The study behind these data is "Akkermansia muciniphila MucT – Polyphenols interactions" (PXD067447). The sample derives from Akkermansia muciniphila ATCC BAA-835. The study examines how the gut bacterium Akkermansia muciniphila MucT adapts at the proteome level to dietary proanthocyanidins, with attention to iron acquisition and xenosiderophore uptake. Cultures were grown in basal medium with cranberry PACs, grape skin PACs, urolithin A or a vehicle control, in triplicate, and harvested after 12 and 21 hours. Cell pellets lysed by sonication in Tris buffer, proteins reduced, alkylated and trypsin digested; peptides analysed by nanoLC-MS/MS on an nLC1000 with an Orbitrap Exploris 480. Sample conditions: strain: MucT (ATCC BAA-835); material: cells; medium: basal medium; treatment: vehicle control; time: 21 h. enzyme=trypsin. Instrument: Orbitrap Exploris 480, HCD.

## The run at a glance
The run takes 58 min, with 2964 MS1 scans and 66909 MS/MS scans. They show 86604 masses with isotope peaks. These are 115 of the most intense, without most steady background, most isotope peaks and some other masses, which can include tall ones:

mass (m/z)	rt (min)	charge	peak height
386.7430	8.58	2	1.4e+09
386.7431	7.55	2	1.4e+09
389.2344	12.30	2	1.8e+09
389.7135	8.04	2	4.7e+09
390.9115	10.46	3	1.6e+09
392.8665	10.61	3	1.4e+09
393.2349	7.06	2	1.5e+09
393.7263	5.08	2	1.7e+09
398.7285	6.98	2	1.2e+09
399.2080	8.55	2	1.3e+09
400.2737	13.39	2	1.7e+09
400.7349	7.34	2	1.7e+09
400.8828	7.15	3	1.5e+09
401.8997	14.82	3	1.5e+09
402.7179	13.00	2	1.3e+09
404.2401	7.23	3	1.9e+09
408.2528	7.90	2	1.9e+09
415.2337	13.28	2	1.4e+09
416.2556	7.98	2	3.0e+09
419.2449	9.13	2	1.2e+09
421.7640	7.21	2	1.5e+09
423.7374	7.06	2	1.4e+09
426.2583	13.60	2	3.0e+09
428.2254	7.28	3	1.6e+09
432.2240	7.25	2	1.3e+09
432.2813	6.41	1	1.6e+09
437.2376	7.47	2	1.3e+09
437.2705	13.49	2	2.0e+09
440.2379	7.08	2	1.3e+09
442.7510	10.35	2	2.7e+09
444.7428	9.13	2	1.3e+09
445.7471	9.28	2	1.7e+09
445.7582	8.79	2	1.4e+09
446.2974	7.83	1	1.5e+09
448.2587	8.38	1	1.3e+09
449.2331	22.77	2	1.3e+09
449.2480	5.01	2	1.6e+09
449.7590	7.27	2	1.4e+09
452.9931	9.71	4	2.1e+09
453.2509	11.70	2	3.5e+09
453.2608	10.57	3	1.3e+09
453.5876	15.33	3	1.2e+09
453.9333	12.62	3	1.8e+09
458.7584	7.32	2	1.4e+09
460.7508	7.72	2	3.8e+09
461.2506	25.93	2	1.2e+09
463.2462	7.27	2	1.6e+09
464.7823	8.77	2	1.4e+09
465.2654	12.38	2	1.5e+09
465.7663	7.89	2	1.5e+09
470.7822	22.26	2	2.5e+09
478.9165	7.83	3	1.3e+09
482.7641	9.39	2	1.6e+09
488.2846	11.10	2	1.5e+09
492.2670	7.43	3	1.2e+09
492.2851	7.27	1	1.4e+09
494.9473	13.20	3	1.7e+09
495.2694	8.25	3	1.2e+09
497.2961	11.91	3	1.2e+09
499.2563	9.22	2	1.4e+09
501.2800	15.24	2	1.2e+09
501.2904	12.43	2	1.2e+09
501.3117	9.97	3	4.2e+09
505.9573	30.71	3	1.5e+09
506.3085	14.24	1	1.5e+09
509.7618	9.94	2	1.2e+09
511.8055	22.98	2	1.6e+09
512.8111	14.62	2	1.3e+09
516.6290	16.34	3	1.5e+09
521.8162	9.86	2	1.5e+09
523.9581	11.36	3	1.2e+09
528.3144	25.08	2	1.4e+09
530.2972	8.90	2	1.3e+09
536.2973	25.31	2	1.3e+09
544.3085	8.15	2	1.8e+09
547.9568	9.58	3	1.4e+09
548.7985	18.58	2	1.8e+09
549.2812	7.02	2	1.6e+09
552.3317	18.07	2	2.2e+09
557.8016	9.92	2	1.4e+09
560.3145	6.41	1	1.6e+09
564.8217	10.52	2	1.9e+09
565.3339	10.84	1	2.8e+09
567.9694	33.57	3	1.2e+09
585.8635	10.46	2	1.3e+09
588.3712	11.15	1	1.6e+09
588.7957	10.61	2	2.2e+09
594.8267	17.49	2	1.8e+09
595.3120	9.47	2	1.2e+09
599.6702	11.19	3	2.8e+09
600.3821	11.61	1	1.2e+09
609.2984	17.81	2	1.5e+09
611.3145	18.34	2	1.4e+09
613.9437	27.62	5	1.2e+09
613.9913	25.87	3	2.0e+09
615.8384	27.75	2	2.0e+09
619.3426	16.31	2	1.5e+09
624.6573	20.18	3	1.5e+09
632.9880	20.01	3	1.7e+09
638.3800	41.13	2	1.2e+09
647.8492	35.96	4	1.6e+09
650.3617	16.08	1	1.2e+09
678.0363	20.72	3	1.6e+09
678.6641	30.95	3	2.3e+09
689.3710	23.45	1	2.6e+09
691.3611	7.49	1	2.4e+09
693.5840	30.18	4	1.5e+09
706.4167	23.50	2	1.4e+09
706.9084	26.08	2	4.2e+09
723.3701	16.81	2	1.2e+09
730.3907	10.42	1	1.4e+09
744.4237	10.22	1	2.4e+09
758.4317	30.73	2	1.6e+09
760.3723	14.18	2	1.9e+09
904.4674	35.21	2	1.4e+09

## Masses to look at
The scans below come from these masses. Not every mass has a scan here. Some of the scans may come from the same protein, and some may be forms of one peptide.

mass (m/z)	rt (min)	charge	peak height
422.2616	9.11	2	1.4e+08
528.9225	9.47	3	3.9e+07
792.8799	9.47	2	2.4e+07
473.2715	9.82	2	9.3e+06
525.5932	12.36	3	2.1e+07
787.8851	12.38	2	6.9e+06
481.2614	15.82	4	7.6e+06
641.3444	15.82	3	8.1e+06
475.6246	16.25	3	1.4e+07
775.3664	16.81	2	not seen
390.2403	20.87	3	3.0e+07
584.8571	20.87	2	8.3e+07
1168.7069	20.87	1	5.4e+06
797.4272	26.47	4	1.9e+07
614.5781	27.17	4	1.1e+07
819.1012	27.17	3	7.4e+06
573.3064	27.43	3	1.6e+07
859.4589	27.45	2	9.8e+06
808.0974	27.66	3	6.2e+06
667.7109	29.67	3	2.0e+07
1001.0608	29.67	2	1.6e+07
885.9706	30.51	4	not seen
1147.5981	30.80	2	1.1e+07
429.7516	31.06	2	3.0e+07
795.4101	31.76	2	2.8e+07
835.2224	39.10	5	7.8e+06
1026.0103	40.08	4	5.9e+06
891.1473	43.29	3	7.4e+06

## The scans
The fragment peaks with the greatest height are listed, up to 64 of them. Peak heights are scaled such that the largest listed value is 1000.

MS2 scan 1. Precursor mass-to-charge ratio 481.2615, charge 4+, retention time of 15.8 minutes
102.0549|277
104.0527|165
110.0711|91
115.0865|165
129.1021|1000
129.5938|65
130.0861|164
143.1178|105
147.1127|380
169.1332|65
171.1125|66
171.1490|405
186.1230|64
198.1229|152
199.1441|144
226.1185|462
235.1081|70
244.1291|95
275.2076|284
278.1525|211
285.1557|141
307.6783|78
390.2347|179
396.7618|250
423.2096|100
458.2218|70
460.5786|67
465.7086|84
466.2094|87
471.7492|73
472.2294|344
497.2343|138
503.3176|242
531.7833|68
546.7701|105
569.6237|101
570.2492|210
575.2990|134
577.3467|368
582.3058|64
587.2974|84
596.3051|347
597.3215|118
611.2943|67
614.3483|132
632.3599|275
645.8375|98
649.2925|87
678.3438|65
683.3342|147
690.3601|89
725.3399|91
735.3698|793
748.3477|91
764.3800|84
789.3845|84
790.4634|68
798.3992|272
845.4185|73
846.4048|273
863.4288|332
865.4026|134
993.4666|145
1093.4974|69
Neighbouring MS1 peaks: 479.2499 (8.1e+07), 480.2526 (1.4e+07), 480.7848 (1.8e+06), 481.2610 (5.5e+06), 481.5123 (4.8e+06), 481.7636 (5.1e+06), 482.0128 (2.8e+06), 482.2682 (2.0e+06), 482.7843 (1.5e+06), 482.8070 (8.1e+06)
Potential peptides: {"VVKTDDRFTEVEIDKK": "confident, 99%"}
Labelled peaks: y1-H2O = 129.1021 | a2 = 171.1490 | y1 = 147.1127 | b10++ = 596.3051 | y2 = 275.2076 | imm E = 102.0549 | y5 = 632.3599 | y13++ = 798.3992 | y4 = 503.3176 | y3 = 390.2347 | y1-NH3 = 130.0861 | b2 = 199.1441 | y14+++ = 575.2990 | y5-H2O = 614.3483 | b11++ = 645.8375 | y11++ = 690.3601 | y13-H2O++ = 789.3845 | b10-H2O++ = 587.2974 | y5-H2O++ = 307.6783 | b9++ = 531.7833 | y11+++ = 460.5786 | y2-NH3++ = 129.5938

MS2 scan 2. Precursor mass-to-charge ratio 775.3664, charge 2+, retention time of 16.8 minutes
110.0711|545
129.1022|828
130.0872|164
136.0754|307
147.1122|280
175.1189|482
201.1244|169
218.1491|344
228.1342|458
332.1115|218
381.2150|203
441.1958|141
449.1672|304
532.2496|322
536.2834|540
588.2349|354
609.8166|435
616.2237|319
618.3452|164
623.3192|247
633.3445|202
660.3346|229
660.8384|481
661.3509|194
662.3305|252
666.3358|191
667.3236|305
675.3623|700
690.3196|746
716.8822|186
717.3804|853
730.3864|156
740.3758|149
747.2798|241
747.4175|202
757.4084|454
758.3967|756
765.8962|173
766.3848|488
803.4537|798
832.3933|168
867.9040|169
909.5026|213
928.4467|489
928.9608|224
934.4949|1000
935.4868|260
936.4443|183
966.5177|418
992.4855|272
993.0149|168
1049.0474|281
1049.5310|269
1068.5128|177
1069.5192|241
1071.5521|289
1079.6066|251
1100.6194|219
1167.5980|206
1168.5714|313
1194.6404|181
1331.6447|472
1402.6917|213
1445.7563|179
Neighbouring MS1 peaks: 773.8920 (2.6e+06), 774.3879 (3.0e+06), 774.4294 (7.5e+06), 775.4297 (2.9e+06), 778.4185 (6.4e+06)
Potential peptides: {"SEDFHMKGGGVMVR": "confident, 99%"}
Labelled peaks: y9 = 934.4949 | y8 = 803.4537 | y7 = 675.3623 | imm H = 110.0711 | y10++ = 536.2834 | y1 = 175.1189 | y11++ = 609.8166 | y12++ = 667.3236 | y10 = 1071.5521 | b6 = 747.2798 | b3 = 332.1115 | y6 = 618.3452

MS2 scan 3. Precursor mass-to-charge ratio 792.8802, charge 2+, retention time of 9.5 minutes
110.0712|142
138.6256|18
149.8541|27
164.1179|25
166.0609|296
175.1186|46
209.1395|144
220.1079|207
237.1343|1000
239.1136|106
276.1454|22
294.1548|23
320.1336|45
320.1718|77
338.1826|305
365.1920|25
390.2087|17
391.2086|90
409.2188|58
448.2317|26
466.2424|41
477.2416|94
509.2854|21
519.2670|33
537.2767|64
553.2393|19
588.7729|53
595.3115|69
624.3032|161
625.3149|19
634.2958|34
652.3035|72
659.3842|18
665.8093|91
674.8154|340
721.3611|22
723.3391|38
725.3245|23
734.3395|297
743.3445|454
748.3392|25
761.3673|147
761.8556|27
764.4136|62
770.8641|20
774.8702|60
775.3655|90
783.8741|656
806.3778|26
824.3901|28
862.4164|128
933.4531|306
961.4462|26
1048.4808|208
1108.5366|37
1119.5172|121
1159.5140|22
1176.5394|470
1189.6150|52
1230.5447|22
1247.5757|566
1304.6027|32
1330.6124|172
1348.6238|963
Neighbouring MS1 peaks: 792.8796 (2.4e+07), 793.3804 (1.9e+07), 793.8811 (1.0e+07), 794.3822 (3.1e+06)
Potential peptides: {"VHTAGADATHFSNTR": "confident, 99%"}
Labelled peaks: b2 = 237.1343 | y13 = 1348.6238 | p-H2O++ = 783.8741 | y12 = 1247.5757 | y11 = 1176.5394 | y14++ = 743.3445 | y13++ = 674.8154 | y8 = 933.4531 | b3 = 338.1826 | y14-H2O++ = 734.3395 | y9 = 1048.4808 | y13-H2O = 1330.6124 | y5 = 624.3032 | y6 = 761.3673 | a2 = 209.1395 | imm H = 110.0712 | y7 = 862.4164 | y10 = 1119.5172 | int. HT = 239.1136 | y4 = 477.2416 | y13-H2O++ = 665.8093 | b4-H2O = 391.2086 | b3-H2O = 320.1718 | b7 = 652.3035 | b6 = 537.2767 | b4 = 409.2188 | y11++ = 588.7729 | y1 = 175.1186 | b5 = 466.2424 | b8 = 723.3391 | b7-H2O = 634.2958 | b6-H2O = 519.2670 | b9 = 824.3901 | b9-H2O = 806.3778 | b10 = 961.4462 | b5-H2O = 448.2317 | y11-NH3 = 1159.5140 | y12-NH3 = 1230.5447 | a6 = 509.2854 | y3 = 390.2087

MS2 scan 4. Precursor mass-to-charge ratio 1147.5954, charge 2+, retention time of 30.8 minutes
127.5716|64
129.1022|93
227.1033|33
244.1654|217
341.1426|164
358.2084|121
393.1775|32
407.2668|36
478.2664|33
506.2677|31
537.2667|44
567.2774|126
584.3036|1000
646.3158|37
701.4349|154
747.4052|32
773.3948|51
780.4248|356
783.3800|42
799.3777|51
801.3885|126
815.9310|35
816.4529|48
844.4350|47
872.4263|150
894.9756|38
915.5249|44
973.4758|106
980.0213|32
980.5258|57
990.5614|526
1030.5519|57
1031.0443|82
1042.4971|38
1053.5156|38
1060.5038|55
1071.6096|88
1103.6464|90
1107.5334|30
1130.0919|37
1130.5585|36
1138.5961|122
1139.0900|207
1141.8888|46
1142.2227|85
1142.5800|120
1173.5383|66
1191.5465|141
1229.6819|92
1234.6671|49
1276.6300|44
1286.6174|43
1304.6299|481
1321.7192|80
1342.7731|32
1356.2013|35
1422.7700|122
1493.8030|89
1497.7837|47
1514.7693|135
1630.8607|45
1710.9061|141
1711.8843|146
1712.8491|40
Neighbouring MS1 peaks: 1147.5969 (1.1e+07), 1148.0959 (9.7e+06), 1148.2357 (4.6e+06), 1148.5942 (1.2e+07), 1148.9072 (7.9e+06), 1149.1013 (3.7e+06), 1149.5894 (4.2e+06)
Potential peptides: {"YATGIGTHATSMIPLPVPENPK": "confident, 99%"}
Labelled peaks: y5 = 584.3036 | y9 = 990.5614 | b13 = 1304.6299 | y7 = 780.4248 | y2 = 244.1654 | p-NH3++ = 1139.0900 | int. PEN = 341.1426 | b9 = 872.4263 | b12 = 1191.5465 | b15 = 1514.7693 | y5-NH3 = 567.2774 | b8 = 801.3885 | y13 = 1422.7700 | p-H2O++ = 1138.5961 | y3 = 358.2084 | b10 = 973.4758 | y1-H2O = 129.1022 | y10 = 1103.6464 | y14 = 1493.8030 | y20++ iso1 = 1031.0443 | y12 = 1321.7192 | b12-H2O = 1173.5383 | y19++ iso1 = 980.5258 | y20++ = 1030.5519 | b11 = 1060.5038 | a8 = 773.3948 | a9 = 844.4350 | y15 = 1630.8607 | a13 = 1276.6300 | int. PVPEN = 537.2667 | b13-H2O = 1286.6174 | b8-H2O = 783.3800 | y17++ = 894.9756 | b11-H2O = 1042.4971 | b7-H2O = 646.3158 | int. PLPV = 407.2668 | y15++ = 815.9310 | int. PE = 227.1033 | b4 = 393.1775 | y19++ = 980.0213 | y14++ = 747.4052
Probably co-isolated: GMKNTAEGYNVATDKYEDLLSAGVVDPTKVTR/3 at m/z 1148.24, with y6 = 701.4349 | y7 = 816.4529 | y8 = 915.5249 | y10 = 1071.6096 | y12 = 1229.6819 | y13 = 1342.7731

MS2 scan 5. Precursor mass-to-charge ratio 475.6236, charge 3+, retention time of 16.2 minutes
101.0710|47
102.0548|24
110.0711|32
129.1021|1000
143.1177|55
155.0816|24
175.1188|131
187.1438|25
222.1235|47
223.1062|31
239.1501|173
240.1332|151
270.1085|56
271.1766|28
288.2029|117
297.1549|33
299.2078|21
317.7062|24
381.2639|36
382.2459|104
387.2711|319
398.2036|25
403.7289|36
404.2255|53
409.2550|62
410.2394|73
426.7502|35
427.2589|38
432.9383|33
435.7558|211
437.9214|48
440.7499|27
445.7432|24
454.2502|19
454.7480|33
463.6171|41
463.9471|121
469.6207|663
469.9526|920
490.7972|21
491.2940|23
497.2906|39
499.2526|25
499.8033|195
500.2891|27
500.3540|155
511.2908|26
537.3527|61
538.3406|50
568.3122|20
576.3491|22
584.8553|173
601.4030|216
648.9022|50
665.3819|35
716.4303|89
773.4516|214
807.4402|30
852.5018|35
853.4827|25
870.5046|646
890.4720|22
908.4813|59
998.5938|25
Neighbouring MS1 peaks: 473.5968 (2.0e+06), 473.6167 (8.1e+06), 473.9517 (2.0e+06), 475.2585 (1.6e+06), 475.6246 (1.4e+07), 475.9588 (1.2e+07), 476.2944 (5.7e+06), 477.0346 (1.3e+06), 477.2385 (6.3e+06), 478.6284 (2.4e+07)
Potential peptides: {"QKGIKPGDTLVLR": "confident, 99%"}
Labelled peaks: p-NH3+++ = 469.9526 | p-H2O+++ = 469.6207 | y8 = 870.5046 | y3 = 387.2711 | y5 = 601.4030 | y7 = 773.4516 | y8++ = 435.7558 | y9++ = 499.8033 | b2-H2O = 239.1501 | y11++ = 584.8553 | y4 = 500.3540 | b2-NH3 = 240.1332 | y1 = 175.1188 | y2 = 288.2029 | y6 = 716.4303 | b4-NH3 = 410.2394 | b4-H2O = 409.2550 | b5-H2O = 537.3527 | b9-NH3 = 908.4813 | int. PGD = 270.1085 | b8-NH3++ = 404.2255 | y12++ = 648.9022 | a1 = 101.0710 | b8-H2O++ = 403.7289 | y8-H2O++ = 426.7502 | b9-NH3++ = 454.7480 | y12+++ = 432.9383 | b3-NH3 = 297.1549 | b8-NH3 = 807.4402 | y2-NH3 = 271.1766 | b10-NH3++ = 511.2908 | y8-NH3 = 853.4827 | int. KPGD = 398.2036 | y9 = 998.5938 | int. PG = 155.0816 | b6-H2O++ = 317.7062 | y9-NH3++ = 491.2940 | y9-H2O++ = 490.7972 | int. KGI = 299.2078 | b9-H2O++ = 454.2502

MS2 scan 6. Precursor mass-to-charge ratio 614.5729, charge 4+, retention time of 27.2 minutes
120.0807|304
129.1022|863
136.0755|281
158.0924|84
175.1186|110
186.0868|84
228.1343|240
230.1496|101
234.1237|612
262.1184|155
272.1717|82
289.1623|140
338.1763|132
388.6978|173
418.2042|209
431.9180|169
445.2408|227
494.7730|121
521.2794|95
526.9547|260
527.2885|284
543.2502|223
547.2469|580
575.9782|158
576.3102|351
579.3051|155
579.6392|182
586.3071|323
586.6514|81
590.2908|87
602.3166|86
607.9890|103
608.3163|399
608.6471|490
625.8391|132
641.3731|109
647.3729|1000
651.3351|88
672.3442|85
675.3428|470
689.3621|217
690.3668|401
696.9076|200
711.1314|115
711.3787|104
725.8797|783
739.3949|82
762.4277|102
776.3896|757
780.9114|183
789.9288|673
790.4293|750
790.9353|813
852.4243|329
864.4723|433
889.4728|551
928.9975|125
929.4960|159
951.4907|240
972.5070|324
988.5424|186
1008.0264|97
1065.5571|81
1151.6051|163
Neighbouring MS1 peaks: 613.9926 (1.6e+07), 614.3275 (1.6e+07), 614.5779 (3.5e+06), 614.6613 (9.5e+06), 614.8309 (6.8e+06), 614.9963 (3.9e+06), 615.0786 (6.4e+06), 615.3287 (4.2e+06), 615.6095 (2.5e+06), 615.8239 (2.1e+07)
Potential peptides: {"GAVVNASEFGMVPGVRKDQGPALR": "fairly confident, 90%"}
Labelled peaks: y12++ = 647.3729 | y15++ = 790.9353 | y16++ = 864.4723 | y18++ = 972.5070 | imm F = 120.0807 | b3 = 228.1343 | y13++ = 696.9076 | y12+++ = 431.9180 | y17++ iso1 = 929.4960 | y17++ = 928.9975 | y1 = 175.1186 | y6 = 641.3731 | y14++ = 762.4277 | y19++ = 1008.0264 | y1-NH3 = 158.0924
Probably co-isolated: NFKAEVYVLTKEEGGR/3 at m/z 613.99, with b2 = 262.1184 | y3 = 289.1623 | y4 = 418.2042 | y5 = 547.2469 | b5 = 590.2908 | y6 = 675.3428 | b6 = 689.3621 | y7 = 776.3896 | b7 = 852.4243 | y8 = 889.4728 | b8 = 951.4907 | y9 = 988.5424 | y10 = 1151.6051

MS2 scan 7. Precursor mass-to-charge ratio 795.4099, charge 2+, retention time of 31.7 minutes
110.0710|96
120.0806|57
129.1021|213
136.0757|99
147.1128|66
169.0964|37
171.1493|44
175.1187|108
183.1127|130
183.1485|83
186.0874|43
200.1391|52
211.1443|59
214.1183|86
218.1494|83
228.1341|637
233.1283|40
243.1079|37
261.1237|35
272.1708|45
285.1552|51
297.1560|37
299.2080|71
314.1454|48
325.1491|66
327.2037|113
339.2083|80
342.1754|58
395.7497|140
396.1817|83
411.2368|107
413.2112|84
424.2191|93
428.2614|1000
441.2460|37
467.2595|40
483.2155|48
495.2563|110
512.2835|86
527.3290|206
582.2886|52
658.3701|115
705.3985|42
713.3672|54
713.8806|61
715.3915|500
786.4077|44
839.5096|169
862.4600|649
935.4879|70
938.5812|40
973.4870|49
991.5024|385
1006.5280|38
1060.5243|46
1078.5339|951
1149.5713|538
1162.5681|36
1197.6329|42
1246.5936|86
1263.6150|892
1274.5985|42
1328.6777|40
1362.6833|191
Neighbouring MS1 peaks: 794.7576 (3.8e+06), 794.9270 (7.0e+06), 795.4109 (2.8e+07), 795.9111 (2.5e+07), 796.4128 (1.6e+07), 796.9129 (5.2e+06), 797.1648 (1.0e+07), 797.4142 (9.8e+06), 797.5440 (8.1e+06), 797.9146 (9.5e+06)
Potential peptides: {"GAVVNASEFGMVPGVR": "confident, 99%"}
Labelled peaks: y4 = 428.2614 | y10 = 1078.5339 | y12 = 1263.6150 | y8 = 862.4600 | b3 = 228.1341 | y11 = 1149.5713 | y7 = 715.3915 | y9 = 991.5024 | y5 = 527.3290 | y13 = 1362.6833 | y6 = 658.3701 | b4 = 327.2037 | b6-NH3 = 495.2563 | y1 = 175.1187 | y4-NH3 = 411.2368 | b5-NH3 = 424.2191 | b6 = 512.2835 | int. VN = 214.1183 | y12-NH3 = 1246.5936 | a4 = 299.2080 | imm F = 120.0806 | a3 = 200.1391 | b7-NH3 = 582.2886 | int. VNA = 285.1552 | y9-H2O = 973.4870 | y10-H2O = 1060.5243 | p-H2O++ = 786.4077 | int. NA = 186.0874 | b5 = 441.2460

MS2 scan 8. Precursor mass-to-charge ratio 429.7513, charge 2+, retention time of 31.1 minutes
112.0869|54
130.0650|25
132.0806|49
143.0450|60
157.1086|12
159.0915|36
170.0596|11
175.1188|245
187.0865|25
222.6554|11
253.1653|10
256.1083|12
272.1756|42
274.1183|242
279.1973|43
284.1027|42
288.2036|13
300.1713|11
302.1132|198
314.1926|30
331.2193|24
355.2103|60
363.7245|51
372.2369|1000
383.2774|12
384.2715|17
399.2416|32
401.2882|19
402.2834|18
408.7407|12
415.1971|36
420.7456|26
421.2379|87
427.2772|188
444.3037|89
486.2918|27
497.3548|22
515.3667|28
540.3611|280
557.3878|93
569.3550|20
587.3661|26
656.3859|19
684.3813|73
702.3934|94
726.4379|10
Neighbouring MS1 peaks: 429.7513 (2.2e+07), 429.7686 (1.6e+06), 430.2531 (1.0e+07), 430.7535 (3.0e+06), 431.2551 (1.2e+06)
Potential peptides: unassigned

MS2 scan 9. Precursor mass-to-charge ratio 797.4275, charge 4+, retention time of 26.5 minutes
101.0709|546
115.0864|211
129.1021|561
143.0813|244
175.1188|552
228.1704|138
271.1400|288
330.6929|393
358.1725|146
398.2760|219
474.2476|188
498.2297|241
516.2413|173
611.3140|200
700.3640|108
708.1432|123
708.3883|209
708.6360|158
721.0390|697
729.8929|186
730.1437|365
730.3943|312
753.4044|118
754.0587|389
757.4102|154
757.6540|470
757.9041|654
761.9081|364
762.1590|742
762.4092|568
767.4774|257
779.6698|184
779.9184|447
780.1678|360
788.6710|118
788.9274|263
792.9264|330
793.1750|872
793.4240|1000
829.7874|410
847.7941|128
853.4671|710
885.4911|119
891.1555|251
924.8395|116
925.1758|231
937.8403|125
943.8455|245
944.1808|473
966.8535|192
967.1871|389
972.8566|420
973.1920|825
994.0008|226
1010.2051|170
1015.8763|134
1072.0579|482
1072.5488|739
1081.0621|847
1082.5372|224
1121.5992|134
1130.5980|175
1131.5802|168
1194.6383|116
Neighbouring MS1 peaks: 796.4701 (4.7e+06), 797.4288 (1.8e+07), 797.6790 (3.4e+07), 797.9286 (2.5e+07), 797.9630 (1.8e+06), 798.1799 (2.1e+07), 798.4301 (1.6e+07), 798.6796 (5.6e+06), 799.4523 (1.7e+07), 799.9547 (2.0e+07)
Potential peptides: {"AAQSGTIAVKVPASSLLMTRQETGETRLDR": "fairly confident, 90%"}
Labelled peaks: p-NH3++++ iso1 = 793.4240 | p-NH3++++ = 793.1750 | y19++ = 1081.0621 | y27+++ iso1 = 973.1920 | y28++++ iso1 = 762.1590 | y19-NH3++ = 1072.5488 | y23+++ = 853.4671 | y19+++ = 721.0390 | y28++++ iso2 = 762.4092 | y1 = 175.1188 | imm Q = 101.0709 | y19-H2O++ = 1072.0579 | y26+++ iso1 = 944.1808 | y29++++ iso1 = 779.9184 | y27+++ = 972.8566 | y22+++ = 829.7874 | y5++ = 330.6929 | y20+++ = 754.0587 | y27++++ iso1 = 730.1437 | y28++++ = 761.9081 | y29++++ iso2 = 780.1678 | p-H2O++++ = 792.9264 | y27++++ iso2 = 730.3943 | b3 = 271.1400 | y24+++ = 891.1555 | y26+++ = 943.8455 | b2 = 143.0813 | b6-H2O = 498.2297 | y25+++ iso1 = 925.1758 | int. AVKV = 398.2760 | a2 = 115.0864 | b7-H2O = 611.3140 | y8++ = 474.2476 | y27++++ = 729.8929 | y29++++ = 779.6698 | y20++ = 1130.5980 | b6 = 516.2413 | b4 = 358.1725 | int. VK = 228.1704 | y25+++ = 924.8395 | y21++ = 1194.6383 | b8 = 700.3640

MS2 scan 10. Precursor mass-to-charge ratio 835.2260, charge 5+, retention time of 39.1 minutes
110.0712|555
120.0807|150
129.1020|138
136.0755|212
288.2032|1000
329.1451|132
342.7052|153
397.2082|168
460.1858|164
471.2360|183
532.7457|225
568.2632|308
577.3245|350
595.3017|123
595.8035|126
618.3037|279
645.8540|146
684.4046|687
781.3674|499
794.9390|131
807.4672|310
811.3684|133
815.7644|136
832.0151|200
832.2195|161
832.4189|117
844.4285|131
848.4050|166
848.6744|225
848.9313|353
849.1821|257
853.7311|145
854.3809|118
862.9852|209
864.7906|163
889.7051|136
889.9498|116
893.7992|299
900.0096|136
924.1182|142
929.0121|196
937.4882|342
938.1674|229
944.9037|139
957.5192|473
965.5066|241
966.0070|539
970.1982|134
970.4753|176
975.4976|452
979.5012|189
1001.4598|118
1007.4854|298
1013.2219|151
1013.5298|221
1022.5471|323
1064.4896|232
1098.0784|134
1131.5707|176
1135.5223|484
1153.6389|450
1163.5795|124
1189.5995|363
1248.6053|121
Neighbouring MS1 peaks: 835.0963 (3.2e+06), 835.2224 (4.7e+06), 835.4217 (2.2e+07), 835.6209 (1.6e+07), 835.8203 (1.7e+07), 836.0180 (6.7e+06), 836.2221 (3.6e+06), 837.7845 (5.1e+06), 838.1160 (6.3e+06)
Potential peptides: {"GIYHFYPEGALNMSFHISNHDQPLIHPVC[Propionamide]VPLADLR": "tentative, 40%"}
Labelled peaks: y2 = 288.2032 | y6 = 684.4046 | imm H = 110.0712 | b6 = 781.3674 | b10 = 1135.5223 | y8 = 957.5192 | y25+++ = 975.4976 | y10 = 1153.6389 | y10++ = 577.3245 | y24+++ = 937.4882 | y14++ = 807.4672 | b10++ = 568.2632 | y23+++ = 893.7992 | b5 = 618.3037 | b9 = 1064.4896 | b9++ = 532.7457 | imm Y = 136.0755 | y15-NH3++ = 862.9852 | y16++ = 929.0121 | b4 = 471.2360 | int. PLAD = 397.2082 | y22+++ = 864.7906 | y6++ = 342.7052 | imm F = 120.0807 | y11++ = 645.8540 | b22+++ = 853.7311 | y21+++ = 815.7644 | y19++ = 1098.0784 | b11 = 1248.6053

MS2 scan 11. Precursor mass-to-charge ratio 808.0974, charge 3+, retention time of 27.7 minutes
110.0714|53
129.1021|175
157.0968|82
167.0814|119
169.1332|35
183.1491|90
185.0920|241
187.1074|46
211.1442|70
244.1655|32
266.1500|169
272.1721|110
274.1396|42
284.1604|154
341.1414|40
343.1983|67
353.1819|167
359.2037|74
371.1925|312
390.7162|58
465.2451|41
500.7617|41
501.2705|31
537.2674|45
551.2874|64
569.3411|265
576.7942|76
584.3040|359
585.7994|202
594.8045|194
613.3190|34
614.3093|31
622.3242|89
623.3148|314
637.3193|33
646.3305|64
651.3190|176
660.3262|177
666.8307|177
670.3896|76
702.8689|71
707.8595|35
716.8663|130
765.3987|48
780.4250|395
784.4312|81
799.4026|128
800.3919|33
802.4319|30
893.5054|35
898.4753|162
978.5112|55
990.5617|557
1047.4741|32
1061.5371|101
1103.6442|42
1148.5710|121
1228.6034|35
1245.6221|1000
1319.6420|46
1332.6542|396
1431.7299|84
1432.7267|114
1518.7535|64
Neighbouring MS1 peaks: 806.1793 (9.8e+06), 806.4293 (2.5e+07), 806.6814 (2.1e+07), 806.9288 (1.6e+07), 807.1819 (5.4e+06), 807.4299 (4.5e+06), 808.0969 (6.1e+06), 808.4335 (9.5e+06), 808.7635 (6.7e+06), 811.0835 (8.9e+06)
Relative to scan 4, the neutral mass is about 128.09 Da heavier. Recurring here: that scan's y2, y5, y7, y9 and y10. Moved by the same mass: that scan's b12 to 1319.6420 (b13 here), b13 to 1432.7267 (b14 here).
Potential peptides: {"KYATGIGTHATSMIPLPVPENPK": "fairly confident, 90%"}
Labelled peaks: y9 = 990.5617 | y7 = 780.4250 | y5 = 584.3040 | b12-H2O++ = 585.7994 | b12++ = 594.8045 | b13++ = 660.3262 | b13-H2O++ = 651.3190 | y1-H2O = 129.1021 | b14++ = 716.8663 | b14 = 1432.7267 | int. ATGI = 343.1983 | b11++ = 551.2874 | y7++ = 390.7162 | imm H = 110.0714 | b15++ = 765.3987 | b13 = 1319.6420 | int. PVPEN = 537.2674 | y10 = 1103.6442 | b9++ = 465.2451 | b10++ = 500.7617 | y8 = 893.5054 | b14-H2O++ = 707.8595 | y2 = 244.1655

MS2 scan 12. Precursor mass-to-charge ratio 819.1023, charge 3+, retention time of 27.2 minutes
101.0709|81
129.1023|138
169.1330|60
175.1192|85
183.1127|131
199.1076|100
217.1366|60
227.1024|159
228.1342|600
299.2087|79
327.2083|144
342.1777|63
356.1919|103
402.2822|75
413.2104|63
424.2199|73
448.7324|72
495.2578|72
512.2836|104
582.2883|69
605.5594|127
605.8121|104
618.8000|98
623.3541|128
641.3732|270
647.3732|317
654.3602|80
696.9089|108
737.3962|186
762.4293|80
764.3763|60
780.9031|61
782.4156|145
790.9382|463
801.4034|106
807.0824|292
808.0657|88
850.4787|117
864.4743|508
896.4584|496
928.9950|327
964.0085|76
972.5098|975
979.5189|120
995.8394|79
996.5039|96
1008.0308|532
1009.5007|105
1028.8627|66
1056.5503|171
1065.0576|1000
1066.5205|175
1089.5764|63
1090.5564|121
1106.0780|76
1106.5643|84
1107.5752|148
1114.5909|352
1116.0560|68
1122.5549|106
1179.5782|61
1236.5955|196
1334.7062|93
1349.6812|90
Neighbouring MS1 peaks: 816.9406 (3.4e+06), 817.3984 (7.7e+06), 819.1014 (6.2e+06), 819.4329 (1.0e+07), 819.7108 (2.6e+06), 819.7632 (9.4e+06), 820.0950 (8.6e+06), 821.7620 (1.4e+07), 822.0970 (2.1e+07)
The same neutral mass as scan 6, at another charge and at about the same time. Recurring here: scan 6's y12++, y13++, y14++, y15++, y16++, y17++, y18++ and y19++.
Potential peptides: {"GAVVNASEFGMVPGVRKDQGPALR": "confident, 99%"}
Labelled peaks: y20++ = 1065.0576 | y18++ = 972.5098 | b3 = 228.1342 | y19++ = 1008.0308 | y16++ = 864.4743 | y15++ = 790.9382 | y21++ = 1114.5909 | y17++ = 928.9950 | y12++ = 647.3732 | y6 = 641.3732 | y13++ = 696.9089 | b6 = 512.2836 | y1 = 175.1192 | a2 = 101.0709 | y14++ = 762.4293 | y21-NH3++ = 1106.0780 | b5-NH3 = 424.2199 | b6-NH3 = 495.2578 | b7-NH3 = 582.2883

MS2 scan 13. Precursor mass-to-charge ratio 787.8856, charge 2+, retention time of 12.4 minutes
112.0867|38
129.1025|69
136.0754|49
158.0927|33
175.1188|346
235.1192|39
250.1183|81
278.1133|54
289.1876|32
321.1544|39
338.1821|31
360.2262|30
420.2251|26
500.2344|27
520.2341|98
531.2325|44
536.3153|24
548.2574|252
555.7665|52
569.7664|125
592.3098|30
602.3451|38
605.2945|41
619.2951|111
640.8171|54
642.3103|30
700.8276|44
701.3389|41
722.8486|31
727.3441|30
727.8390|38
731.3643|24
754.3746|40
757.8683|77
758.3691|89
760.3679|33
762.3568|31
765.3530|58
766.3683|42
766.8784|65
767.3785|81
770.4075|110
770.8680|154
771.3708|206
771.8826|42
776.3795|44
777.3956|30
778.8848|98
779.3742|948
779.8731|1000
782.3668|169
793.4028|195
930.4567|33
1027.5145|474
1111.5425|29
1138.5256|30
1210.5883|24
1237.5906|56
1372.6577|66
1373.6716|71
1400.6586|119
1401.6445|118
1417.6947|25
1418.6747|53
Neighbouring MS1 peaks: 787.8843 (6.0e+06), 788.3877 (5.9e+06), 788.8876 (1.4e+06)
Potential peptides: {"NYNRPHPGCVVYR": "confident, 99%"}
Labelled peaks: p-NH3++ iso1 = 779.8731 | p-NH3++ = 779.3742 | y9 = 1027.5145 | y1 = 175.1188 | b4 = 548.2574 | y7 = 793.4028 | b6 = 782.3668 | b10++ = 569.7664 | b12 = 1400.6586 | b11++ = 619.2951 | b9++ = 520.2341 | p-H2O++ = 778.8848 | a2 = 250.1183 | a12 iso1 = 1373.6716 | a12 = 1372.6577 | b6-NH3 = 765.3530 | b11 = 1237.5906 | b2 = 278.1133 | y11-NH3++ = 640.8171 | imm Y = 136.0754 | b12++ = 700.8276 | y7-NH3 = 776.3795 | b4-NH3 = 531.2325 | a6 = 754.3746 | int. PH = 235.1192 | y2-NH3 = 321.1544 | imm R-NH3 = 112.0867 | y8 = 930.4567 | y1-NH3 = 158.0927 | y2 = 338.1821 | y10++ = 592.3098 | b10 = 1138.5256 | y3-NH3 = 420.2251 | y4 = 536.3153

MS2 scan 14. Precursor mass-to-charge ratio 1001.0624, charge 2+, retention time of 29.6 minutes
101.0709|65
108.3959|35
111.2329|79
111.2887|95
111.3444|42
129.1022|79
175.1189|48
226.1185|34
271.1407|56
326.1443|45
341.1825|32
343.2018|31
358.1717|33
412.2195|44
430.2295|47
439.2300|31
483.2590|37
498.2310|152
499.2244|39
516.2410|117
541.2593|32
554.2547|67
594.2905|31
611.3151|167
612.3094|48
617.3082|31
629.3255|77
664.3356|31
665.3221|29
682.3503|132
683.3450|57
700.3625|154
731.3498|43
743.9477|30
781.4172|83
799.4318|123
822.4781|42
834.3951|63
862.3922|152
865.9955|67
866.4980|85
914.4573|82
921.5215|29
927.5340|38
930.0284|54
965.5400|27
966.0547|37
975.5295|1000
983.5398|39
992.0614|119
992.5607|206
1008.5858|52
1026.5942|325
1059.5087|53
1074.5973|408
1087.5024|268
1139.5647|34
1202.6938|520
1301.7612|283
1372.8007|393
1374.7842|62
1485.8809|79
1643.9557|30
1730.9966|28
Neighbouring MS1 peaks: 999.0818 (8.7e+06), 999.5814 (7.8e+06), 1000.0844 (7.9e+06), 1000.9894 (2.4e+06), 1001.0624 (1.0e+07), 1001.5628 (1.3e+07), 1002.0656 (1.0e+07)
Against scan 9, the neutral mass is about 1185.57 Da lighter. Shared peaks include scan 9's b3, b4, b6, b8 and y1.
Potential peptides: {"AAQSGTIAVKVPASSLLMTR": "confident, 99%"}
Labelled peaks: y9 = 975.5295 | y11 = 1202.6938 | y10 = 1074.5973 | y13 = 1372.8007 | b11 = 1026.5942 | y12 = 1301.7612 | p-H2O++ iso1 = 992.5607 | b7-H2O = 611.3151 | b8 = 700.3625 | b6-H2O = 498.2310 | b8-H2O = 682.3503 | b9 = 799.4318 | p-H2O++ = 992.0614 | b6 = 516.2410 | y17++ iso1 = 866.4980 | b9-H2O = 781.4172 | y14 = 1485.8809 | b7 = 629.3255 | y17++ = 865.9955 | imm Q = 101.0709 | b3 = 271.1407 | y18++ = 930.0284 | b11-H2O = 1008.5858 | y1 = 175.1189 | y16++ = 822.4781 | b10 = 927.5340 | b4 = 358.1717 | y16 = 1643.9557 | y17 = 1730.9966 | y19++ = 965.5400
Probably co-isolated: SIRMENMPQPNNLDAGTI/2 at m/z 1000.98, with b5 = 617.3082 | b6 = 731.3498 | b7 = 862.3922 | y9 = 914.4573 | b9 = 1087.5024 | y11 = 1139.5647

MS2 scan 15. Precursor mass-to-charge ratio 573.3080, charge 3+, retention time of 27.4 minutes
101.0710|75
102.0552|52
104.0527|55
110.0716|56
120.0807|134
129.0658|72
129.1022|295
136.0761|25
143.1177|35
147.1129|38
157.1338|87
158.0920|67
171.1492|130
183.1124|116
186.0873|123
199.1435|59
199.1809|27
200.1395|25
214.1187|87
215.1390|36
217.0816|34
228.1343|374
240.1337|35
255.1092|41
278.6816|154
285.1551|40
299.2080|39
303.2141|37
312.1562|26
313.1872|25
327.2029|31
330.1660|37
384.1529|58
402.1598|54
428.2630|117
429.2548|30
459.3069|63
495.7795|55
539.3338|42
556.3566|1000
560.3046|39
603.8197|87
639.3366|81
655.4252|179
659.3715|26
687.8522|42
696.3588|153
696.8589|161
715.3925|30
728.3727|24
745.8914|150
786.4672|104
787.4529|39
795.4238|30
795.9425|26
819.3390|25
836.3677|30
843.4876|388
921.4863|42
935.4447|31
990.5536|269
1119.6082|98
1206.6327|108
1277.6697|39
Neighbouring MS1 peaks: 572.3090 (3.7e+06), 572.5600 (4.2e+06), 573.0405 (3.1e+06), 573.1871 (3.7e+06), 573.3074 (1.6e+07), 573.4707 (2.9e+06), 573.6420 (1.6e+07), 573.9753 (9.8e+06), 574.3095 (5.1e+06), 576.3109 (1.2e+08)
Compared with scan 7, this peptide measures about 128.10 Da heavier. Recurring here: that scan's b3 and b4. Moved by the same mass: that scan's y1 to 303.2141 (y2 here), y4 to 556.3566 (y5 here), y5 to 655.4252 (y6 here), y6 to 786.4672 (y7 here), y7 to 843.4876 (y8 here).
Potential peptides: {"GAVVNASEFGMVPGVRK": "confident, 99%"}
Labelled peaks: y5 = 556.3566 | y8 = 843.4876 | b3 = 228.1343 | y1-H2O = 129.1022 | y9 = 990.5536 | y6 = 655.4252 | y13++ iso1 = 696.8589 | y5++ = 278.6816 | y13++ = 696.3588 | y14++ = 745.8914 | imm F = 120.0807 | int. VV-CO = 171.1492 | int. NA = 186.0873 | y11 = 1206.6327 | y7 = 786.4672 | y10 = 1119.6082 | int. VN = 214.1187 | y11++ = 603.8197 | y12++ = 639.3366 | a2 = 101.0710 | b2 = 129.0658 | int. NA-CO = 158.0920 | y4 = 459.3069 | int. VV = 199.1435 | y9++ = 495.7795 | imm M = 104.0527 | int. NASE = 402.1598 | imm E = 102.0552 | y5-NH3 = 539.3338 | y13-NH3++ = 687.8522 | int. VNA = 285.1551 | y12 = 1277.6697 | a4 = 299.2080 | y10++ = 560.3046 | y1 = 147.1129 | y2 = 303.2141 | int. SE = 217.0816 | b4 = 327.2029 | y15++ = 795.4238 | a3 = 200.1395 | int. VVN = 313.1872

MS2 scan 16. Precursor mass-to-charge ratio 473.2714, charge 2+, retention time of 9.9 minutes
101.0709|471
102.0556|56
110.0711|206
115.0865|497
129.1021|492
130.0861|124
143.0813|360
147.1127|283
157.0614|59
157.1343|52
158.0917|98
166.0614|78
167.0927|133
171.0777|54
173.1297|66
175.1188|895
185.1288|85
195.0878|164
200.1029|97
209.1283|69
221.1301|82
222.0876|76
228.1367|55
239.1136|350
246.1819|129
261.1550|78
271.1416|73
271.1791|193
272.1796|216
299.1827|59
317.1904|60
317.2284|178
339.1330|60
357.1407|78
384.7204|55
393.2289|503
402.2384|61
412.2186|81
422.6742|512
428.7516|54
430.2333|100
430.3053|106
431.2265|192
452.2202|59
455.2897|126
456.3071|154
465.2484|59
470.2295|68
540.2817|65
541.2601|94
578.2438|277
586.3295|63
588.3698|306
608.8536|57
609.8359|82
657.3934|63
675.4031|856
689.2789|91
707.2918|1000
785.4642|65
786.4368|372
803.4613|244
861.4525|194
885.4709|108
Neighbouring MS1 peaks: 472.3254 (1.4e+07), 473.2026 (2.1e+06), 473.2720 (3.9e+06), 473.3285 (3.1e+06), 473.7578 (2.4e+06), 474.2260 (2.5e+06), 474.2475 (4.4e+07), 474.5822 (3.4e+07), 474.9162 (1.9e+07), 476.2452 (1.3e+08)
Against scan 14, the neutral mass is about 1055.58 Da lighter. The peaks in common include that scan's b3. Shifted by that mass: that scan's y11 to 147.1127 (y1 here), y12 to 246.1819 (y2 here), y14 to 430.3053 (y4 here), y16 to 588.3698 (y6 here), y17 to 675.4031 (y7 here).
Potential peptides: {"AAQSGTIAVK": "confident, 99%"}
Labelled peaks: y7 = 675.4031 | y8-H2O++ = 393.2289 | a2 = 115.0865 | y1-H2O = 129.1021 | imm Q = 101.0709 | y8-NH3 = 786.4368 | b2 = 143.0813 | y6 = 588.3698 | y1 = 147.1127 | y8 = 803.4613 | y2 = 246.1819 | y1-NH3 = 130.0861 | y4 = 430.3053 | b3 = 271.1416 | y7-H2O = 657.3934 | y8++ = 402.2384 | y9-H2O++ = 428.7516

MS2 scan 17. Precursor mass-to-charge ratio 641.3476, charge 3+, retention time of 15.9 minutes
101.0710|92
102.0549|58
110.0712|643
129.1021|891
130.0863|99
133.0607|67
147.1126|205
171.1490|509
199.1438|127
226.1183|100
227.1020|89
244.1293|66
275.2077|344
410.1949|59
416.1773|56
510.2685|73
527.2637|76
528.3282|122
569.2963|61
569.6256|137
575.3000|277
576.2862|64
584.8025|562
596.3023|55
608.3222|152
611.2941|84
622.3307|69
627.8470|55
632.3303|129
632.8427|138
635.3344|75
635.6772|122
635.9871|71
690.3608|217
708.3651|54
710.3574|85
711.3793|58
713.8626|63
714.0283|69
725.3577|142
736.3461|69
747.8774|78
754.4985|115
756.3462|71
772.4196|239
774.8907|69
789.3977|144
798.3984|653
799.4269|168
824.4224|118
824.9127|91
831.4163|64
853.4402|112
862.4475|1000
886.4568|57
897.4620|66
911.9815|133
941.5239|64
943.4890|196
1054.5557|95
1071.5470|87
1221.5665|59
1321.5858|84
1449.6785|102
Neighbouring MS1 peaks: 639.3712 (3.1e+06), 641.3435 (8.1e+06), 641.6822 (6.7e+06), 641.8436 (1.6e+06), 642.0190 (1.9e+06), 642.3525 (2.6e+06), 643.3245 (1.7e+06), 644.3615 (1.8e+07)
Same neutral mass as scan 1, in a different charge state and at about the same time. Recurring here: scan 1's b2, b10++, y1, y2, y11++, y13++ and y14+++.
Potential peptides: {"VVKTDDRFTEVEIDKK": "confident, 99%"}
Labelled peaks: y14++ = 862.4475 | y1-H2O = 129.1021 | y13++ = 798.3984 | a2 = 171.1490 | y2 = 275.2077 | y14+++ = 575.3000 | y11++ = 690.3608 | y1 = 147.1126 | b8-H2O = 943.4890 | y15+++ = 608.3222 | y13-H2O++ = 789.3977 | y10++ = 632.8427 | y15++ = 911.9815 | b2 = 199.1438 | b14++ = 824.4224 | y14-H2O++ = 853.4402 | y1-NH3 = 130.0863 | b12++ = 710.3574 | y12++ = 747.8774 | p-H2O+++ = 635.3344 | int. DK = 244.1293 | imm E = 102.0549 | b10++ = 596.3023

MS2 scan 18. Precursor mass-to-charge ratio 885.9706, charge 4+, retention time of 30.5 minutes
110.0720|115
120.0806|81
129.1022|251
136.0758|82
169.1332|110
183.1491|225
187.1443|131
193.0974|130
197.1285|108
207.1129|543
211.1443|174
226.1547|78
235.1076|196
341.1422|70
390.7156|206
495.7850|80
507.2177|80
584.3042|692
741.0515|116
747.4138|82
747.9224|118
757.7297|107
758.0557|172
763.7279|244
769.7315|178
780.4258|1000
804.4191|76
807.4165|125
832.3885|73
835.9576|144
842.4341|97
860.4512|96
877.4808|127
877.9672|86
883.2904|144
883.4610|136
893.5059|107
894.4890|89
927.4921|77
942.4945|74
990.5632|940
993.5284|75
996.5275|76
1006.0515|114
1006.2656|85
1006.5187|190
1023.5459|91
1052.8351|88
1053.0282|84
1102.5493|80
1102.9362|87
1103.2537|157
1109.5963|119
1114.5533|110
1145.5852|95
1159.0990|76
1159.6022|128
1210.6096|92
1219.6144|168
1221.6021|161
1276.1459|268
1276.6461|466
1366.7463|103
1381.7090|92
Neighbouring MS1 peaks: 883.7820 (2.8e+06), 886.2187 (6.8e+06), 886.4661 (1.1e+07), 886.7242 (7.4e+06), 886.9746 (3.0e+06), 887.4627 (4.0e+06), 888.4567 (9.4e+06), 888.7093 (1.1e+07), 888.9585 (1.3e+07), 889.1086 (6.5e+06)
Compared with scan 11, this peptide measures about 1118.58 Da heavier. Shared peaks include scan 11's y5, y7, y7++, y8 and y9. Moved by the same mass, divided by the ion's charge: scan 11's b13++ to 1219.6144 (b25++ here), b14++ to 1276.1459 (b26++ here).
Potential peptides: {"SFSNAGLSIGGKKYATGIGTHATSMIPLPVPENPK": "fairly confident, 90%"}
Labelled peaks: y7 = 780.4258 | y9 = 990.5632 | y5 = 584.3042 | a2 = 207.1129 | b26++ iso1 = 1276.6461 | b26++ = 1276.1459 | y1-H2O = 129.1022 | int. IP-CO = 183.1491 | y7++ = 390.7156 | b2 = 235.1076 | b24+++ = 769.7315 | int. IP = 211.1443 | b25++ = 1219.6144 | b27+++ = 883.4610 | y15-NH3++ = 807.4165 | imm H = 110.0720 | int. PV-CO = 169.1332 | int. PV = 197.1285 | y8 = 893.5059 | b24-NH3++ = 1145.5852 | b25-H2O++ = 1210.6096 | y33+++ = 1102.9362 | imm Y = 136.0758 | y14++ = 747.4138 | imm F = 120.0806 | b5 = 507.2177 | b12-NH3 = 1102.5493 | y9++ = 495.7850 | y2-H2O = 226.1547 | y18-H2O++ = 942.4945

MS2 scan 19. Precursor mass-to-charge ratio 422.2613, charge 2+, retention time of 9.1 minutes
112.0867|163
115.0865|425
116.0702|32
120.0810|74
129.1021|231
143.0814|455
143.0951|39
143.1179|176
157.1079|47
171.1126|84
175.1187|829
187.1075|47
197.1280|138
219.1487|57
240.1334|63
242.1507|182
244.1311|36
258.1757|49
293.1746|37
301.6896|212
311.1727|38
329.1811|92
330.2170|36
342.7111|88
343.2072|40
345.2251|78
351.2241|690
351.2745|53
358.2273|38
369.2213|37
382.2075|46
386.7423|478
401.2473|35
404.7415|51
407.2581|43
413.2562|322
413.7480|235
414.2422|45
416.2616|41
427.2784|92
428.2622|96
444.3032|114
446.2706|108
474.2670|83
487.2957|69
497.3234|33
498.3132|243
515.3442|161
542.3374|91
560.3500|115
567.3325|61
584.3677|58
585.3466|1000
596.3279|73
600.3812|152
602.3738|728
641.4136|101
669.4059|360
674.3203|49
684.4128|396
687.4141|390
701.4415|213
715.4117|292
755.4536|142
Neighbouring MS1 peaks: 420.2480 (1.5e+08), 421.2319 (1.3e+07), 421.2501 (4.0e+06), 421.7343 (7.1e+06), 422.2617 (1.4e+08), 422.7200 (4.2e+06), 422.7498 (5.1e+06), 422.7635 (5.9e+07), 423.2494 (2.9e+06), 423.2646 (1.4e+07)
Potential peptides: {"AAVSALRR": "confident, 99%"}
Labelled peaks: y5-NH3 = 585.3466 | y1 = 175.1187 | y5 = 602.3738 | y6++ = 351.2241 | y7++ = 386.7423 | b2 = 143.0814 | a2 = 115.0865 | y6-NH3 = 684.4128 | b7 = 669.4059 | p-H2O++ = 413.2562 | y4-NH3 = 498.3132 | p-NH3++ = 413.7480 | y6 = 701.4415 | y5++ = 301.6896 | b3 = 242.1507 | int. AV-CO = 143.1179 | imm R-NH3 = 112.0867 | y4 = 515.3442 | y7-NH3 = 755.4536 | y3 = 444.3032 | a7 = 641.4136 | int. SALR = 428.2622 | b4 = 329.1811 | y3-NH3 = 427.2784 | y6-NH3++ = 342.7111 | int. AV = 171.1126 | y5-H2O = 584.3677 | y4++ = 258.1757 | y1-H2O = 157.1079 | int. VS = 187.1075 | b5-H2O = 382.2075 | b4-H2O = 311.1727 | y5-NH3++ = 293.1746
Probably co-isolated: KDIAIQR/2 at m/z 422.26, with b2 = 244.1311 | y3 = 416.2616 | y4 = 487.2957 | y5 = 600.3812 | y6 = 715.4117

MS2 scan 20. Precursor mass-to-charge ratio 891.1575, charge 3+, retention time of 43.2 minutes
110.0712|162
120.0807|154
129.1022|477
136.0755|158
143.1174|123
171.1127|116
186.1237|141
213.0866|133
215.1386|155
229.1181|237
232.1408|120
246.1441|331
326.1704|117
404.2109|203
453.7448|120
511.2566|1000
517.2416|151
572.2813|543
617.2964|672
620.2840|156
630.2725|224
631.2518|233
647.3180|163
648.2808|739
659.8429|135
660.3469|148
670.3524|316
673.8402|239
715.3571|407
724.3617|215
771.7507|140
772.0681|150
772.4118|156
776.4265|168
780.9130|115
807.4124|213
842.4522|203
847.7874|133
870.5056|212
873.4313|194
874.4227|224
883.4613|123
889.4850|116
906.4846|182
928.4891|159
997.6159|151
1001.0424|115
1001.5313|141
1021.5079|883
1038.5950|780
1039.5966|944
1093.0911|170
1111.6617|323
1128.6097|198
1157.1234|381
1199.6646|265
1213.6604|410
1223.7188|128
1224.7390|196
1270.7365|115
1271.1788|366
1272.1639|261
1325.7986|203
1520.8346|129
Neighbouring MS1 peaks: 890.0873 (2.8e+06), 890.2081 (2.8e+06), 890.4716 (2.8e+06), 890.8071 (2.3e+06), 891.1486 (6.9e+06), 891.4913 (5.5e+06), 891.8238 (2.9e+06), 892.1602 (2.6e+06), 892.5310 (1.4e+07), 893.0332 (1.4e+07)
Potential peptides: {"GVERIDHVDPDITLNGLRIAAGLNL": "confident, 99%"}
Labelled peaks: b9++ = 511.2566 | b9 = 1021.5079 | b11++ = 617.2964 | a2 = 129.1022 | b23++ = 1213.6604 | b13-H2O++ = 715.3571 | b22++ = 1157.1234 | y2 = 246.1441 | y11 = 1111.6617 | b6 = 670.3524 | b12++ = 673.8402 | y2-NH3 = 229.1181 | b13++ = 724.3617 | b7 = 807.4124 | b7++ = 404.2109 | y13 = 1325.7986 | b21++ = 1128.6097 | y12 = 1224.7390 | b8 = 906.4846 | b20++ = 1093.0911 | imm H = 110.0712 | int. IT = 215.1386 | y10 = 997.6159 | int. DP = 213.0866 | int. GL-CO = 143.1174 | b8++ = 453.7448 | int. PDI = 326.1704 | int. GL = 171.1127 | b18++ = 1001.0424 | b14++ = 780.9130

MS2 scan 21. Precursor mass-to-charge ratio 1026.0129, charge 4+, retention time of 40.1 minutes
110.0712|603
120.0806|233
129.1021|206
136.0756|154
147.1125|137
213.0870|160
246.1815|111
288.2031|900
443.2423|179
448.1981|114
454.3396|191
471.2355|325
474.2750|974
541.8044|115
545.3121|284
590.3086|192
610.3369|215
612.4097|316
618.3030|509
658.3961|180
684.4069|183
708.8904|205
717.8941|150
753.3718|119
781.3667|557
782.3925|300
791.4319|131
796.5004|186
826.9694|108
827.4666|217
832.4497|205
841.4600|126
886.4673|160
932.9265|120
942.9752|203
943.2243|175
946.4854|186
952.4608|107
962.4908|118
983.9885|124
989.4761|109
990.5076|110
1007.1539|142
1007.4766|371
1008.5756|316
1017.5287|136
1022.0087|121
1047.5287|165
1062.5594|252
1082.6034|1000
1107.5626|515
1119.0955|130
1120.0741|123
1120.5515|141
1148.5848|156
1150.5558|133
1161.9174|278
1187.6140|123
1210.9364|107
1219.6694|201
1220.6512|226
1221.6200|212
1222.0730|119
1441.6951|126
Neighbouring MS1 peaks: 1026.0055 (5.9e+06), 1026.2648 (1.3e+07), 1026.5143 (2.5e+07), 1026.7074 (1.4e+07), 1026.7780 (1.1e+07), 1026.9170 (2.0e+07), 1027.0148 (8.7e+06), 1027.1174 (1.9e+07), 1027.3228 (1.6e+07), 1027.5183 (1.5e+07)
Potential peptides: {"GIYHFYPEGALNMSFHISNHDQPLIHPVCVPLADLR": "fairly confident, 90%"}
Labelled peaks: y10 = 1082.6034 | y4 = 474.2750 | y2 = 288.2031 | imm H = 110.0712 | b6 = 781.3667 | y30+++ = 1107.5626 | b5 = 618.3030 | b8 = 1007.4766 | b4 = 471.2355 | y31+++ = 1161.9174 | y19++ = 1062.5594 | imm F = 120.0806 | y15-NH3++ = 827.4666 | y11++ = 610.3369 | y11 = 1219.6694 | a5 = 590.3086 | y6 = 684.4069 | a4 = 443.2423 | imm Y = 136.0756 | b26+++ = 1007.1539 | y20++ = 1119.0955 | b25++ = 1441.6951 | y21++ = 1187.6140 | b16++ = 932.9265 | a6 = 753.3718 | y10++ = 541.8044 | int. YHF = 448.1981 | b17++ = 989.4761 | y15-H2O++ = 826.9694 | y32+++ = 1210.9364

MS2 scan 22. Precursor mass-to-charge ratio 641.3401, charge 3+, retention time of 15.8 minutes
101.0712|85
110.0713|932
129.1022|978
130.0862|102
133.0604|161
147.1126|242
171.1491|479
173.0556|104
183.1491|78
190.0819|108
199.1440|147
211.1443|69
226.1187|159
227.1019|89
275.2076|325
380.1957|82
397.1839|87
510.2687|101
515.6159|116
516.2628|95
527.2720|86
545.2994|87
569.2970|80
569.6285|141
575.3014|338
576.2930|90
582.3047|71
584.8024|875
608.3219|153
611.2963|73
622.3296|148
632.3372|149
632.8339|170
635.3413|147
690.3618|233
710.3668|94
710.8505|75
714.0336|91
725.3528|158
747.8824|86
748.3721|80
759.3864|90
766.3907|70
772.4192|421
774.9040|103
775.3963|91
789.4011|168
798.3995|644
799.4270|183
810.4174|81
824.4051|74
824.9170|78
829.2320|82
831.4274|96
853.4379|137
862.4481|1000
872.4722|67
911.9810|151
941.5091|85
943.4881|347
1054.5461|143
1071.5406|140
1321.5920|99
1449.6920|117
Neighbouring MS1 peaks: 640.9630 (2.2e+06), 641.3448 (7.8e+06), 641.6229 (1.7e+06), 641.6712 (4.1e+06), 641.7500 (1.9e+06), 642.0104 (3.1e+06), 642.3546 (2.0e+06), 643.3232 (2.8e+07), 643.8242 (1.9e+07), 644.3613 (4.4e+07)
Same neutral mass as scan 1, in a different charge state and at about the same time. Recurring here: that scan's b2, y1, y2, y11++, y13++ and y14+++.
Potential peptides: {"VVKTDDRFTEVEIDKK": "fairly confident, 90%"}
Labelled peaks: y14++ = 862.4481 | y1-H2O = 129.1022 | y13++ = 798.3995 | a2 = 171.1491 | y14+++ = 575.3014 | y2 = 275.2076 | y1 = 147.1126 | y11++ = 690.3618 | y13-H2O++ = 789.4011 | y15+++ = 608.3219 | y15++ = 911.9810 | b2 = 199.1440 | p-H2O+++ = 635.3413 | y14-H2O++ = 853.4379 | y1-NH3 = 130.0862 | y12++ = 747.8824

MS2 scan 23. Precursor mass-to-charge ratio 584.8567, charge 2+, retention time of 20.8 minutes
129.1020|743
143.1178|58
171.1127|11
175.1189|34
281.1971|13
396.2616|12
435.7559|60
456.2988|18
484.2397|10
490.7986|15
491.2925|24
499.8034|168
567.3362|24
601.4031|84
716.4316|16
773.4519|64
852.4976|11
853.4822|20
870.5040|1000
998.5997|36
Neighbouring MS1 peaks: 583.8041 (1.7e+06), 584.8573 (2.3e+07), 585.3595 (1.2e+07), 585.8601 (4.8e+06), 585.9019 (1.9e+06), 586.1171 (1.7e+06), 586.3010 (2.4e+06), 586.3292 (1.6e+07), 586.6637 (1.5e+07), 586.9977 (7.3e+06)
Compared with scan 5, this peptide measures about 256.15 Da lighter. Shared peaks include that scan's y1, y5, y6, y7, y8, y8++, y9 and y9++.
Potential peptides: {"GIKPGDTLVLR": "confident, 99%"}
Labelled peaks: y8 = 870.5040 | y9++ = 499.8034 | y5 = 601.4031 | y7 = 773.4519 | y8++ = 435.7559 | a2 = 143.1178 | y9 = 998.5997 | y1 = 175.1189 | y9-NH3++ = 491.2925 | y8-NH3 = 853.4822 | y6 = 716.4316 | y9-H2O++ = 490.7986 | b3-H2O = 281.1971 | b4 = 396.2616 | b2 = 171.1127 | y8-H2O = 852.4976 | int. PGDTL = 484.2397

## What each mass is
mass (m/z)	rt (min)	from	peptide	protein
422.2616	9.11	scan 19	AAVSALRR	glaB
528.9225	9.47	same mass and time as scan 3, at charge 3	VHTAGADATHFSNTR	glaB
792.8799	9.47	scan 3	VHTAGADATHFSNTR	glaB
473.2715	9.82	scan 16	AAQSGTIAVK	glaB
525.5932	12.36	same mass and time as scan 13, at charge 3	NYNRPHPGCVVYR	glaB
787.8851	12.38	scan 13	NYNRPHPGCVVYR	glaB
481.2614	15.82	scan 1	VVKTDDRFTEVEIDKK	glaB
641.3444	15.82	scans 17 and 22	VVKTDDRFTEVEIDKK	glaB
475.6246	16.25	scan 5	QKGIKPGDTLVLR	glaB
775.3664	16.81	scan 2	SEDFHMKGGGVMVR	glaB
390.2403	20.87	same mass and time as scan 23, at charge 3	GIKPGDTLVLR	glaB
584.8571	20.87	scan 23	GIKPGDTLVLR	glaB
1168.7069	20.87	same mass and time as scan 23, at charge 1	GIKPGDTLVLR	glaB
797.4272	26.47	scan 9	AAQSGTIAVKVPASSLLMTRQETGETRLDR	glaB
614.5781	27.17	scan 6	GAVVNASEFGMVPGVRKDQGPALR	glaB
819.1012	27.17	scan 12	GAVVNASEFGMVPGVRKDQGPALR	glaB
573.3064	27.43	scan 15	GAVVNASEFGMVPGVRK	glaB
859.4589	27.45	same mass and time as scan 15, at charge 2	GAVVNASEFGMVPGVRK	glaB
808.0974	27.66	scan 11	KYATGIGTHATSMIPLPVPENPK	glaB
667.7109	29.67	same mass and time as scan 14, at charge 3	AAQSGTIAVKVPASSLLMTR	glaB
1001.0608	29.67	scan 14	AAQSGTIAVKVPASSLLMTR	glaB
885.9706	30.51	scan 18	SFSNAGLSIGGKKYATGIGTHATSMIPLPVPENPK	glaB
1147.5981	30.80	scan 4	YATGIGTHATSMIPLPVPENPK	glaB
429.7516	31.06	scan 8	not assigned	-
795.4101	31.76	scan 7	GAVVNASEFGMVPGVR	glaB
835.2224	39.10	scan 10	GIYHFYPEGALNMSFHISNHDQPLIHPVC[Propionamide]VPLADLR (only a guess)	glaB, if the peptide is right
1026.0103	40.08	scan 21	GIYHFYPEGALNMSFHISNHDQPLIHPVCVPLADLR	glaB
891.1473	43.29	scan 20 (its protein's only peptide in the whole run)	GVERIDHVDPDITLNGLRIAAGLNL	coaX (rests on one peptide)

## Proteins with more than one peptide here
- Scans 1, 2, 3, 4, 5, 6, 7, 9, 11, 12, 13, 14, 15, 16, 17, 18, 19, 21, 22 and 23: 17 peptides of Alpha-1,3-galactosidase B (glaB, B2UNU8). These scans cover residues 61-125, 216-247, 258-293, 340-355, 419-444, 468-481 and 487-501 of its 794 residues. Scan 10 may belong here too.